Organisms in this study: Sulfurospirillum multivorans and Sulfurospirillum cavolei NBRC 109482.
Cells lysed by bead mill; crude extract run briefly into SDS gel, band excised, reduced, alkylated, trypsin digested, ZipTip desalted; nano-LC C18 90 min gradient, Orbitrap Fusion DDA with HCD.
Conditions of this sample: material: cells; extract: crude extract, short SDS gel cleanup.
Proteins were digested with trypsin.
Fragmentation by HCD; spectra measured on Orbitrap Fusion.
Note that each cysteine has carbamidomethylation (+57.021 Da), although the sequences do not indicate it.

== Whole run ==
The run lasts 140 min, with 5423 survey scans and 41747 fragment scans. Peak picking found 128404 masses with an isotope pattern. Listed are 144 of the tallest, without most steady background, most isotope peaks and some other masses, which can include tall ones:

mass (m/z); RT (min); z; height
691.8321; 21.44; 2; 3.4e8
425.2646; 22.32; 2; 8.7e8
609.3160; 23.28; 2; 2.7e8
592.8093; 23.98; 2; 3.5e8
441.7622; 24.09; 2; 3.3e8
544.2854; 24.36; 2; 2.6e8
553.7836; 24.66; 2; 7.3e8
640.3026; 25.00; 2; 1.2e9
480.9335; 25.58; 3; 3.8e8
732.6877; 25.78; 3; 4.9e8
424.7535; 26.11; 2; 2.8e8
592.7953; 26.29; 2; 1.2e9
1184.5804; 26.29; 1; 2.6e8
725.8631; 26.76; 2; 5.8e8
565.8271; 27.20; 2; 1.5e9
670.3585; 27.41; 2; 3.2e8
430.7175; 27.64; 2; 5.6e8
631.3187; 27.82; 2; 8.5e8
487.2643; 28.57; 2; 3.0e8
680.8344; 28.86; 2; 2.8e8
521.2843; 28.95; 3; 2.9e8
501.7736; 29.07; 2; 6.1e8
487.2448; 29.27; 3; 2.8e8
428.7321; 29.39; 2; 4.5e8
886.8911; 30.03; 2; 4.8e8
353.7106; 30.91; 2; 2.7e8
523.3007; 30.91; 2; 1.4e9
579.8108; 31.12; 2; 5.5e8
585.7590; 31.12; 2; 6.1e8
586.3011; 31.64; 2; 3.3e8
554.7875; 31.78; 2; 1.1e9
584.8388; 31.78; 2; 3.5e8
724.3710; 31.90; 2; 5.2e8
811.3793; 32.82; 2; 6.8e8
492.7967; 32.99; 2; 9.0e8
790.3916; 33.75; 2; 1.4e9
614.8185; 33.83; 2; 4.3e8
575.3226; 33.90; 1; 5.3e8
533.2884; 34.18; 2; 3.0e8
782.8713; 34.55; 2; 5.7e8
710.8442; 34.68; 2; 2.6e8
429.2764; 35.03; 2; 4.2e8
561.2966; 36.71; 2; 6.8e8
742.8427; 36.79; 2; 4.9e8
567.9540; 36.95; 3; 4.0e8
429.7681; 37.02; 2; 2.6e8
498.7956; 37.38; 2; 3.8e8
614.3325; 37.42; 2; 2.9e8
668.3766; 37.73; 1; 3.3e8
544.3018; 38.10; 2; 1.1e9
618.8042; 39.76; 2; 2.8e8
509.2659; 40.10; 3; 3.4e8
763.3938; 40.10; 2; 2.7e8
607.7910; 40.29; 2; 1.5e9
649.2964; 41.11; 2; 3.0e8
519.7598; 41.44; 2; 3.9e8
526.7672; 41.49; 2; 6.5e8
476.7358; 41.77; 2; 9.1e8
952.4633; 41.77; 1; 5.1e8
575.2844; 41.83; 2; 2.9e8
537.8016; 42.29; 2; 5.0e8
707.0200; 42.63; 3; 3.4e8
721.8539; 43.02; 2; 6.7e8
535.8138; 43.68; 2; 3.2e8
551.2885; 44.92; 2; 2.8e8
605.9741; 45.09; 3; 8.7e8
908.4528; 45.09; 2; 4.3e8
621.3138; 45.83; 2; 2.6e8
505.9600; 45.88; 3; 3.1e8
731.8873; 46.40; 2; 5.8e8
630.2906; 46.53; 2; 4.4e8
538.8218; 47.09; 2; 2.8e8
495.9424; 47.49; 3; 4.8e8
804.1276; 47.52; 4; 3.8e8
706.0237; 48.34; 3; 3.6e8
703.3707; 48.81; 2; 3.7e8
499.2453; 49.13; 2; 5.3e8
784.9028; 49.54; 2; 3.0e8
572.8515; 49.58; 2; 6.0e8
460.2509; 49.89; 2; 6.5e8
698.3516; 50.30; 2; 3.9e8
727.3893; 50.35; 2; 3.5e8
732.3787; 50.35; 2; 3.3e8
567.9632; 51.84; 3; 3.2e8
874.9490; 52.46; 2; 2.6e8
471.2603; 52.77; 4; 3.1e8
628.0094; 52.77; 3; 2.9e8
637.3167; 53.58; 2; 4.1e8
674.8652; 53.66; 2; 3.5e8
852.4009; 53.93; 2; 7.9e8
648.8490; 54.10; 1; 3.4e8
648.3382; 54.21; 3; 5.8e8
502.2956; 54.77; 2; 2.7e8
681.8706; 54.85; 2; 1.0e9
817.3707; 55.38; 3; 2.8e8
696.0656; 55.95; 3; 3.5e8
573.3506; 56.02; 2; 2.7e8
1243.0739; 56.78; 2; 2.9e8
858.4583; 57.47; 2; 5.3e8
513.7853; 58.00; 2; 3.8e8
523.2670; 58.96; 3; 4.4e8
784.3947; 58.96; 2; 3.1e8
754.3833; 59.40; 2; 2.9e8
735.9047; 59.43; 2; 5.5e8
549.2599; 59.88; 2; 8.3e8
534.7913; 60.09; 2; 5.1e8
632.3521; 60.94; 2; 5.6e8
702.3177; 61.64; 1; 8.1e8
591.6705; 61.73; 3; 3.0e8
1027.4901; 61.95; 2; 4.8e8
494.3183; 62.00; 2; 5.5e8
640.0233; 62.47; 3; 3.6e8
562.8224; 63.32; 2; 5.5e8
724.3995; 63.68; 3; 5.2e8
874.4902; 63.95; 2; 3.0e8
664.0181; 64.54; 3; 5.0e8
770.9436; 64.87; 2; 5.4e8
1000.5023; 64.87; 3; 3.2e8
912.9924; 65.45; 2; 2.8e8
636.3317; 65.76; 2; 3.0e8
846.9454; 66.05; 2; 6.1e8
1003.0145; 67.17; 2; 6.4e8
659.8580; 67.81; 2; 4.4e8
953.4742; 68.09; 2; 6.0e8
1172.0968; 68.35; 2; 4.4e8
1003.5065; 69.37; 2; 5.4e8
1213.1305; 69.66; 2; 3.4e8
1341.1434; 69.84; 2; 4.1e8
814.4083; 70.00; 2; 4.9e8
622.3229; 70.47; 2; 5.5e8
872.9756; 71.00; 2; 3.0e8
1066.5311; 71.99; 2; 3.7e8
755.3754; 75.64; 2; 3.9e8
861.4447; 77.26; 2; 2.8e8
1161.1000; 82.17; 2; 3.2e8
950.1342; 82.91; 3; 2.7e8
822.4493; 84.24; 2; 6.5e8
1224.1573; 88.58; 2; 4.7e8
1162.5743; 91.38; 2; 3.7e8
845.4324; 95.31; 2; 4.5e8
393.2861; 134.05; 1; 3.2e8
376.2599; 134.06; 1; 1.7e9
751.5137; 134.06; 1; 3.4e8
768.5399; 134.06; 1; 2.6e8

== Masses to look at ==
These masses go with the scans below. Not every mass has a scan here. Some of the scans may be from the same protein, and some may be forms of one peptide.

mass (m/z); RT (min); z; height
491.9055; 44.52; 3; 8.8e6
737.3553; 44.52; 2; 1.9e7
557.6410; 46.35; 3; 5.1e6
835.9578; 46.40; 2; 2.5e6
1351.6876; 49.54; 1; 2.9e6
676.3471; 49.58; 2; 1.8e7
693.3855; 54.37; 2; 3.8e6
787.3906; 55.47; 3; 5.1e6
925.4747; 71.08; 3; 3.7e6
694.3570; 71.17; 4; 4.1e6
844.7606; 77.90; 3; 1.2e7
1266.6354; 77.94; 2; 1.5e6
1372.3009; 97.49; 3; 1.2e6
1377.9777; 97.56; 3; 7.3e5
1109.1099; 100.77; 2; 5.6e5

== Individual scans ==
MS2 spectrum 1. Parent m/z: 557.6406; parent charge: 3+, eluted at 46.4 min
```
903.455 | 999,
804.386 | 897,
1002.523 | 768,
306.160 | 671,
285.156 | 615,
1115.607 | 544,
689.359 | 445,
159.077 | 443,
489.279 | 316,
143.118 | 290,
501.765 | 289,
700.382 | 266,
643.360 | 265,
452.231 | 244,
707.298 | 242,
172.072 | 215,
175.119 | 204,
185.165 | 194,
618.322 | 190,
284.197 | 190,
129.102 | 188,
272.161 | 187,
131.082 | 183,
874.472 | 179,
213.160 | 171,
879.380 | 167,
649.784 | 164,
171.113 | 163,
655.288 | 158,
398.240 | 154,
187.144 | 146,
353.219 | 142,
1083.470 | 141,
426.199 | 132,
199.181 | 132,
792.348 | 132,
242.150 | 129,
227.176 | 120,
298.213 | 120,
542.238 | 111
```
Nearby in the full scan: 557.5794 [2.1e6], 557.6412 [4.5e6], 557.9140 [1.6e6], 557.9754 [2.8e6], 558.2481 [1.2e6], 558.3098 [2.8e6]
Best match: TGLNGIIVVDAEGKER
Confidence in the match: 99%
Identified fragments:
131.082 a2
143.118 internal GL-28
159.077 b2
171.113 internal GL
172.072 internal NG
175.119 y1
185.165 internal IV-28
199.181 internal II-28
213.160 internal IV
227.176 internal II
272.161 b3
284.197 internal GII
285.156 internal GLN
398.240 internal LNGI
426.199 b5-17
452.231 y8^2
489.279 y4
501.765 y9^2
618.322 y5
643.360 y12^2
689.359 y6
700.382 y13^2
804.386 y7
903.455 y8
1002.523 y9
1115.607 y10
Likely co-fragmented peptide: SGLDSQGFSHFSDMR (3+, m/z 557.58): y2 306.160, y5 655.288, b8 792.348, b9 879.380, y9 1083.470

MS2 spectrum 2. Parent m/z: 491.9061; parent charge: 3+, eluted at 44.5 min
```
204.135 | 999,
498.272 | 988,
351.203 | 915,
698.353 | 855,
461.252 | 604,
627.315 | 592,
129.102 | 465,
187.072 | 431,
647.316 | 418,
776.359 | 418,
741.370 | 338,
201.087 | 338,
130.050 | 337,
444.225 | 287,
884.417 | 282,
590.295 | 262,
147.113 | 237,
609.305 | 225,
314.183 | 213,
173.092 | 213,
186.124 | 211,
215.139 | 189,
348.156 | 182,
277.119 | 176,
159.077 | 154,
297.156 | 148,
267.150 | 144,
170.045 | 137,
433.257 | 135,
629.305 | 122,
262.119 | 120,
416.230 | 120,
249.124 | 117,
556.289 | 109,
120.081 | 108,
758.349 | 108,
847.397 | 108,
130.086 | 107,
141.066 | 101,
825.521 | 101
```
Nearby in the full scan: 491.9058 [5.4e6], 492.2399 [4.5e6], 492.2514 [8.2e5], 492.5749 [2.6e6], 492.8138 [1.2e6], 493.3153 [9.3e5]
Best match: KANFEGEAEFFGK
Confidence in the match: 99%
Identified fragments:
120.081 imm. F
129.102 y1-18
130.086 y1-17
147.113 y1
159.077 internal EG-28
173.092 internal EA-28
186.124 y2-18
187.072 internal EG
201.087 internal EA
204.135 y2
249.124 internal FE-28
262.119 internal NF
277.119 internal FE
297.156 b3-17
314.183 b3
348.156 internal AEF
351.203 y3
433.257 a4
444.225 b4-17
461.252 b4
498.272 y4
590.295 b5
609.305 y5-18
627.315 y5
629.305 b6-18
647.316 b6
698.353 y6
758.349 b7-18
776.359 b7
847.397 b8
884.417 y8

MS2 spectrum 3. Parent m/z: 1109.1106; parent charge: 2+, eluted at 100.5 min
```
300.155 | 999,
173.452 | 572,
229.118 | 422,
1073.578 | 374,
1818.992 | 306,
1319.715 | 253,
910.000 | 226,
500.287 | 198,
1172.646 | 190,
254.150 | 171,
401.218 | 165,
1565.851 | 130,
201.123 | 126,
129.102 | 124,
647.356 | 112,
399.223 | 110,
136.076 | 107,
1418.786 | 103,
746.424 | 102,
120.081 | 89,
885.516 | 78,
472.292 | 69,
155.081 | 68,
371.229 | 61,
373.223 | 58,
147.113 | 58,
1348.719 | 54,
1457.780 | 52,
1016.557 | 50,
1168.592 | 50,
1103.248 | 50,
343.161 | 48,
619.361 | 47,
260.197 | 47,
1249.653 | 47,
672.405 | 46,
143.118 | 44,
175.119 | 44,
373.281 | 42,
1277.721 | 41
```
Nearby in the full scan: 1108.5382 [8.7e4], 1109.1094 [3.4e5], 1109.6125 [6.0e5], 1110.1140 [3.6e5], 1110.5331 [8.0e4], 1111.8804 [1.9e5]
Best match: DIAVPGVFVFVGMNVNNAILK
Confidence in the match: 99%
Identified fragments:
120.081 imm. F
129.102 y1-18
147.113 y1
155.081 internal PG
201.123 a2
229.118 b2
254.150 internal VPG
260.197 y2
300.155 b3
371.229 a4
373.281 y3
399.223 b4
401.218 internal PGVF
500.287 internal PGVFV
647.356 internal PGVFVF
672.405 y6
885.516 y8
910.000 y17^2
1016.557 y9
1073.578 y10
1172.646 y11
1319.715 y12
1418.786 y13
1565.851 y14
1818.992 y17

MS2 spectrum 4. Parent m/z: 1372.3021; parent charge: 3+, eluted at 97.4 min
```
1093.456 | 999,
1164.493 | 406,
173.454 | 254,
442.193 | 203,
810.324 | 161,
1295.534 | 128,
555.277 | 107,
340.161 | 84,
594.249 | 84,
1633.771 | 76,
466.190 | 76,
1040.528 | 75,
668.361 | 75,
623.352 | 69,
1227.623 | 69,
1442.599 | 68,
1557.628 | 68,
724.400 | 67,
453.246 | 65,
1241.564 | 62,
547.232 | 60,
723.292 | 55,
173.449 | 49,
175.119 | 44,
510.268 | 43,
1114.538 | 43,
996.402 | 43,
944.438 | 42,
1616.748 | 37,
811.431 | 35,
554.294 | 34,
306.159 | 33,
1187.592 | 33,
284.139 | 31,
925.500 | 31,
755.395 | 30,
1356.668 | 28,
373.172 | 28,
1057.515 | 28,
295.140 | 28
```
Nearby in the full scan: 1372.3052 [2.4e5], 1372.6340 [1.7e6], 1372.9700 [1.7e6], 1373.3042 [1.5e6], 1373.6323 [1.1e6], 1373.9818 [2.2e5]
Best match: GLPGGQITSSSEIENYPGSAEILSGLDFMAPWSEQCMR
Confidence in the match: 98%
Identified fragments:
175.119 y1
284.139 internal PW
306.159 y2
340.161 internal PGGQ
373.172 internal SGLD
442.193 internal PGSAE
453.246 internal PGGQI
466.190 y3
510.268 b6
547.232 y8^2
554.294 internal PGGQIT
555.277 internal PGSAEI
594.249 y4
623.352 b7
723.292 y5
724.400 b8
810.324 y6
811.431 b9
996.402 y7
1093.456 y8
1114.538 b12
1164.493 y9
1227.623 b13
1241.564 y22^2
1295.534 y10
1356.668 b14
1442.599 y11
1557.628 y12
1616.748 b16-17
1633.771 b16

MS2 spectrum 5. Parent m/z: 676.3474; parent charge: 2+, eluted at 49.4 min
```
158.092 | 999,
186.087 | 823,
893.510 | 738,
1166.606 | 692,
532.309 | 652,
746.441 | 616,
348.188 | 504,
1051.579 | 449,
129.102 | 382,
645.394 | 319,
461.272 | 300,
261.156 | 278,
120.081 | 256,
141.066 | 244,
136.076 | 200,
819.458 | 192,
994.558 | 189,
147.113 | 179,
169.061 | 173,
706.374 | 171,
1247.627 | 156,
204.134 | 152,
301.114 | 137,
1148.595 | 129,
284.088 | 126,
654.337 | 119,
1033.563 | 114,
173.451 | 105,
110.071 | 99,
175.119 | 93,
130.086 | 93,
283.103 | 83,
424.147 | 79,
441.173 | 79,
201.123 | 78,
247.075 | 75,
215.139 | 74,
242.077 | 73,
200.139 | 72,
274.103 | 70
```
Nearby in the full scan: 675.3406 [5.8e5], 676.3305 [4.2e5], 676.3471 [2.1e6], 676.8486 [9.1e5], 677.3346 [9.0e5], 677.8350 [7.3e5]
Best match: NADGTFTIALSGGK
Confidence in the match: 99%
Identified fragments:
120.081 imm. F
129.102 y1-18
130.086 y1-17
147.113 y1
158.092 a2
169.061 b2-17
186.087 b2
201.123 internal LS
204.134 y2
215.139 internal TI
261.156 y3
274.103 internal DGT
283.103 b3-18
284.088 b3-17
301.114 b3
348.188 y4
441.173 b5-18
461.272 y5
532.309 y6
645.394 y7
746.441 y8
893.510 y9
994.558 y10
1033.563 y11-18
1051.579 y11
1148.595 y12-18
1166.606 y12

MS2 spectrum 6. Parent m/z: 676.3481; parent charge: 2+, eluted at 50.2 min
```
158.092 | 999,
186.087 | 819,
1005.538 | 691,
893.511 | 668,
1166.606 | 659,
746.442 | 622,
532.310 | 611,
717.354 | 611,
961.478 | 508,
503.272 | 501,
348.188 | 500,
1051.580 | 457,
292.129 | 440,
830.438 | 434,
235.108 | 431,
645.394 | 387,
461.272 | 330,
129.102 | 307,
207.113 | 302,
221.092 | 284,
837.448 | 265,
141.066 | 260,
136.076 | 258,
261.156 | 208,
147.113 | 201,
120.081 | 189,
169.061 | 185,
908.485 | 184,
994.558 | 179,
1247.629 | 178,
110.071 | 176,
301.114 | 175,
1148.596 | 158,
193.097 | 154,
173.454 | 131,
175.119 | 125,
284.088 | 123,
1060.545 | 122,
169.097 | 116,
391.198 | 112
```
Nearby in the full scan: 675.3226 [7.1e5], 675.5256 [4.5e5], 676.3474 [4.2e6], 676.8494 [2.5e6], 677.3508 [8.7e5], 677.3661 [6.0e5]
Same precursor as scan 5. The peaks in common include scan 5's y5, y6, y7, y8, y9, y10, y11 and y12.
Best match: NADGTFTIALSGGK
Confidence in the match: 99%
Identified fragments:
120.081 imm. F
129.102 y1-18
147.113 y1
158.092 a2
169.061 b2-17
186.087 b2
261.156 y3
284.088 b3-17
301.114 b3
348.188 y4
461.272 y5
532.310 y6
645.394 y7
746.442 y8
893.511 y9
994.558 y10
1051.580 y11
1148.596 y12-18
1166.606 y12

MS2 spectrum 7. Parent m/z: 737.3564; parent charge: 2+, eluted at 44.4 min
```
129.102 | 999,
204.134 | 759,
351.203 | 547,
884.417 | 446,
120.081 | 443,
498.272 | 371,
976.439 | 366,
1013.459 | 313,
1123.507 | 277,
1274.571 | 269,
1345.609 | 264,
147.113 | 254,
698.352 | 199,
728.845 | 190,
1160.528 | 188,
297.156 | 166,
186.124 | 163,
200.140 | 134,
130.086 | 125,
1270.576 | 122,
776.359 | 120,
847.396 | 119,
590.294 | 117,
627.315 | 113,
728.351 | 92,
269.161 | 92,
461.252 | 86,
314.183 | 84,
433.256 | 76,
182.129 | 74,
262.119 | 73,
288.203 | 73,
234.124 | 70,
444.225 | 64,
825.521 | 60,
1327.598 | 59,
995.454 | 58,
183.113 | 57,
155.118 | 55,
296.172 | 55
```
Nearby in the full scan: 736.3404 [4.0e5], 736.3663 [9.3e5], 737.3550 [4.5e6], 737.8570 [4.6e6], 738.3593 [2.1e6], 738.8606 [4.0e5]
The same neutral mass as scan 2, at another charge and at about the same time. The peaks in common include scan 2's b8, y1, y2, y3, y4, y5, y6 and y8.
Best match: KANFEGEAEFFGK
Confidence in the match: 99%
Identified fragments:
120.081 imm. F
129.102 y1-18
130.086 y1-17
147.113 y1
182.129 b2-18
183.113 b2-17
186.124 y2-18
200.140 b2
204.134 y2
234.124 internal NF-28
262.119 internal NF
296.172 b3-18
297.156 b3-17
314.183 b3
351.203 y3
433.256 a4
444.225 b4-17
461.252 b4
498.272 y4
590.294 b5
627.315 y5
698.352 y6
728.351 prec-18^2
728.845 prec-17^2
776.359 b7
847.396 b8
884.417 y8
976.439 b9
995.454 y9-18
1013.459 y9
1123.507 b10
1160.528 y10
1270.576 b11
1274.571 y11
1327.598 b12
1345.609 y12

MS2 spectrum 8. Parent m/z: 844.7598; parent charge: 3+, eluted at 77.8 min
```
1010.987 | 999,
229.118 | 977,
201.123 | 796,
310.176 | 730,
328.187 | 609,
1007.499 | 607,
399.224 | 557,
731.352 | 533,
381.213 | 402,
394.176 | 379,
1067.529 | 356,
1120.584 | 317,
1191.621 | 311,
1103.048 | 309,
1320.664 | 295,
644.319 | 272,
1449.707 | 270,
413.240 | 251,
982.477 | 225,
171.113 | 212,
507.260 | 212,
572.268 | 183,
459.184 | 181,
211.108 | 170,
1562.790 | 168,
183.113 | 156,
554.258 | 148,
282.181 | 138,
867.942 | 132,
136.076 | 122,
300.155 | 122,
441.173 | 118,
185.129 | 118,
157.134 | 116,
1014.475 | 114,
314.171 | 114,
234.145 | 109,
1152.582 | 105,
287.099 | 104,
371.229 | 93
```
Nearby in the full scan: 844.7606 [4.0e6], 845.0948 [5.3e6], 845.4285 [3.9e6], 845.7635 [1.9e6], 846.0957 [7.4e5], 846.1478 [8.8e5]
Best match: EVVALGGGDTALEEALYLSHICSK
Confidence in the match: 99%
Identified fragments:
136.076 imm. Y
157.134 internal AL-28
171.113 internal VA
185.129 internal AL
201.123 a2
211.108 b2-18
229.118 b2
234.145 y2
287.099 internal GGGD
310.176 b3-18
314.171 internal ALE
328.187 b3
371.229 a4
381.213 b4-18
394.176 y3
399.224 b4
507.260 y4
644.319 y5
731.352 y6
867.942 y15^2
982.477 y18^2
1007.499 y8
1010.987 y19^2
1067.529 y20^2
1103.048 y21^2
1120.584 y9
1152.582 y22^2
1191.621 y10
1320.664 y11
1449.707 y12
1562.790 y13

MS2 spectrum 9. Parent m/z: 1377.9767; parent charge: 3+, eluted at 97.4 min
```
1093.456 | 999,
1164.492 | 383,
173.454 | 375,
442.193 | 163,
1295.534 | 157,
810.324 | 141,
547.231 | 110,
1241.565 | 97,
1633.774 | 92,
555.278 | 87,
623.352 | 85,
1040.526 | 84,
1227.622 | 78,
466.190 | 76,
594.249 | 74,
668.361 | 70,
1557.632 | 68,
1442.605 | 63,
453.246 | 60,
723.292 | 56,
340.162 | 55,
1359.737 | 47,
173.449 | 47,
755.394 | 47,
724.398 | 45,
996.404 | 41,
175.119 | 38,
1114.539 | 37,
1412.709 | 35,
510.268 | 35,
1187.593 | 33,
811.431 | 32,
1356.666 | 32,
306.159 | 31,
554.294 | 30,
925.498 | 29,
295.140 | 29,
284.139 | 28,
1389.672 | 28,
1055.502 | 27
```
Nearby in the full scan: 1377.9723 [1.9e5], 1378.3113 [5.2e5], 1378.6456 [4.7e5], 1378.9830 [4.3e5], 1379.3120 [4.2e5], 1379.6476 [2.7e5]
Best match: GLPGGQITSSSEIENYP(ox)GSAEILSGLDFMAPWSEQCMR picked at isotope +1
Confidence in the match: 90%
Identified fragments:
175.119 y1
284.139 internal PW
306.159 y2
340.162 internal PGGQ
453.246 internal PGGQI
466.190 y3
510.268 b6
547.231 y8^2
554.294 internal PGGQIT
594.249 y4
623.352 b7
723.292 y5
724.398 b8
810.324 y6
811.431 b9
996.404 y7
1093.456 y8
1114.539 b12
1164.492 y9
1227.622 b13
1295.534 y10
1356.666 b14
1442.605 y11
1557.632 y12
1633.774 b16

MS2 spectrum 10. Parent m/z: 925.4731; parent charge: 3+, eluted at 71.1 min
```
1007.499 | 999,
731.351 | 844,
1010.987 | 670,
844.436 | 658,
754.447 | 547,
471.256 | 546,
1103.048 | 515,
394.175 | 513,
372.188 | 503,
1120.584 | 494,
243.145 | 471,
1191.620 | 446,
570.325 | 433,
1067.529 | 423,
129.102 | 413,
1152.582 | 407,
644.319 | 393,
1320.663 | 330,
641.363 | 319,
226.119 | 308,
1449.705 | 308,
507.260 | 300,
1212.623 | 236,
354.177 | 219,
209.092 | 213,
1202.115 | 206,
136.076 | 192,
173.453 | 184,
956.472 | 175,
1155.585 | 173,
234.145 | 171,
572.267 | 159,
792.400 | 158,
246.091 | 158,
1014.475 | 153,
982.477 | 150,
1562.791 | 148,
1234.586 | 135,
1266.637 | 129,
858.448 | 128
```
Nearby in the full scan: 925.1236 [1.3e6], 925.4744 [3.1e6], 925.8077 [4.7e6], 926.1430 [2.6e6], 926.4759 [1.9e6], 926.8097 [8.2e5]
Relative to scan 8, this peptide measures about 242.14 Da heavier. Shared peaks include scan 8's y11, y12, y13, y18^2, y19^2, y20^2, y21^2 and y22^2. Shifted by that mass: scan 8's b2 to 471.256 (b4 here), b3 to 570.325 (b5 here), b4 to 641.363 (b6 here).
Best match: NKEVVALGGGDTALEEALYLSHICSK
Confidence in the match: 99%
Identified fragments:
129.102 y1-18
136.076 imm. Y
226.119 b2-17
234.145 y2
243.145 b2
354.177 b3-18
372.188 b3
394.175 y3
471.256 b4
507.260 y4
570.325 b5
641.363 b6
644.319 y5
731.351 y6
754.447 b7
792.400 b16^2
844.436 y7
982.477 y18^2
1007.499 y8
1010.987 y19^2
1067.529 y20^2
1103.048 y21^2
1120.584 y9
1152.582 y22^2
1191.620 y10
1202.115 y23^2
1212.623 b13
1266.637 y24^2
1320.663 y11
1449.705 y12
1562.791 y13

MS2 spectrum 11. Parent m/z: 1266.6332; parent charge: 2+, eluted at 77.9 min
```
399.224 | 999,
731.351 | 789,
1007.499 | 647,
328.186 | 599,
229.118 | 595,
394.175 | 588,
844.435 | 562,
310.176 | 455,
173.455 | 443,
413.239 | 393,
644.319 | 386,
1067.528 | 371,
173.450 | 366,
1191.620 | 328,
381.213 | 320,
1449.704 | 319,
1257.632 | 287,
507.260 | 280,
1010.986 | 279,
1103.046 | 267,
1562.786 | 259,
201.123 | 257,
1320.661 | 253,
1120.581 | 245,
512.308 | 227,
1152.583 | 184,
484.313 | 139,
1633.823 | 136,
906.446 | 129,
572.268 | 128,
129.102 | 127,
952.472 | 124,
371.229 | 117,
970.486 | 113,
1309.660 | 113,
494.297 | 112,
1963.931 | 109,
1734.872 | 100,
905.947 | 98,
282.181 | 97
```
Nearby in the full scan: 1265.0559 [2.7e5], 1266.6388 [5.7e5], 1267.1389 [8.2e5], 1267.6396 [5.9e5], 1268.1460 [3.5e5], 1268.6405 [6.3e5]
The same neutral mass as scan 8, at another charge and at about the same time. Recurring here: that scan's y10, y11, y12, y13, y19^2, y20^2, y21^2 and y22^2.
Best match: EVVALGGGDTALEEALYLSHICSK
Confidence in the match: 99%
Identified fragments:
129.102 y1-18
201.123 a2
229.118 b2
310.176 b3-18
328.186 b3
371.229 a4
381.213 b4-18
394.175 y3
399.224 b4
484.313 a5
494.297 b5-18
507.260 y4
512.308 b5
644.319 y5
731.351 y6
844.435 y7
952.472 b11-18
970.486 b11
1007.499 y8
1010.986 y19^2
1067.528 y20^2
1103.046 y21^2
1120.581 y9
1152.583 y22^2
1191.620 y10
1257.632 prec-18^2
1320.661 y11
1449.704 y12
1562.786 y13
1633.823 y14
1734.872 y15
1963.931 y18

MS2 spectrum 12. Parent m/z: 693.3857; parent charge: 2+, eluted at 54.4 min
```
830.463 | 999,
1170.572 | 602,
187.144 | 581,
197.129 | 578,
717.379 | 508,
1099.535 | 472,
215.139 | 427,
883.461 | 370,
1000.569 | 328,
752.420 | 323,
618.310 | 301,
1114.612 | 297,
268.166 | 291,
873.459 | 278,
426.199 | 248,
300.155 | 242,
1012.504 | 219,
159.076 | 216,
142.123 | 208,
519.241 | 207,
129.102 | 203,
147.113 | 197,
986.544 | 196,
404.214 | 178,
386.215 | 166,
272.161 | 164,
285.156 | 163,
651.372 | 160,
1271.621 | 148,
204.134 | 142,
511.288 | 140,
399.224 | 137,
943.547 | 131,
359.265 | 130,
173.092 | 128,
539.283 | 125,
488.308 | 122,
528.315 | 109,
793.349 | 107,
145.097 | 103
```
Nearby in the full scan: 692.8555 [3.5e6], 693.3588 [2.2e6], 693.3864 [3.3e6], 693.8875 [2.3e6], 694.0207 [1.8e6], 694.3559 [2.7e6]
Against scan 1, this peptide measures about 285.14 Da lighter. Shared peaks include that scan's b2 and b3. Shifted by that mass: that scan's y4 to 204.134 (y2 here), y6 to 404.214 (y4 here), y7 to 519.241 (y5 here), y8 to 618.310 (y6 here), y9 to 717.379 (y7 here).
Best match: TGLNGIIVVDAEGK
Confidence in the match: 99%
Identified fragments:
129.102 y1-18
147.113 y1
159.076 b2
204.134 y2
272.161 b3
285.156 internal GLN
404.214 y4
426.199 b5-17
519.241 y5
539.283 b6-17
618.310 y6
717.379 y7
830.463 y8
943.547 y9
1000.569 y10
1114.612 y11
Likely co-fragmented peptide: LTASEMTYELVK (2+, m/z 692.86): b2 215.139, y3 359.265, y4 488.308, y5 651.372, y6 752.420, y7 883.461, y8 1012.504, y9 1099.535, y10 1170.572, y11 1271.621

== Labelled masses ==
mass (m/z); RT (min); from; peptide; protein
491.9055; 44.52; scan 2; KANFEGEAEFFGK; trxB
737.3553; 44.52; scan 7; KANFEGEAEFFGK; trxB
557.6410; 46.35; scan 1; TGLNGIIVVDAEGKER; trxB
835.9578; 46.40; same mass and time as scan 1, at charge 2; TGLNGIIVVDAEGKER; trxB
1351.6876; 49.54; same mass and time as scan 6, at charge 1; NADGTFTIALSGGK; trxB
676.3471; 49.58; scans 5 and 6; NADGTFTIALSGGK; trxB
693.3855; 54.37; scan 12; TGLNGIIVVDAEGK; trxB
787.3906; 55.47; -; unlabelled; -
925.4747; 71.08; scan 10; NKEVVALGGGDTALEEALYLSHICSK; trxB
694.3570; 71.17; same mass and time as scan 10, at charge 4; NKEVVALGGGDTALEEALYLSHICSK; trxB
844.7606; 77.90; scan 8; EVVALGGGDTALEEALYLSHICSK; trxB
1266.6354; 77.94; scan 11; EVVALGGGDTALEEALYLSHICSK; trxB
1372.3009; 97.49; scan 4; GLPGGQITSSSEIENYPGSAEILSGLDFMAPWSEQCMR; trxB
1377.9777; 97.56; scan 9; GLPGGQITSSSEIENYP(ox)GSAEILSGLDFMAPWSEQCMR picked at isotope +1; trxB
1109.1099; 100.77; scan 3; DIAVPGVFVFVGMNVNNAILK; trxB

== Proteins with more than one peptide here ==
- Scans 1, 2, 3, 4, 5, 6, 7, 8, 9, 10, 11 and 12: 8 peptides of Thioredoxin reductase (trxB, A0AA86DYC2). These scans cover residues 34-71, 87-100, 117-129, 144-169 and 211-247 of its 310 residues.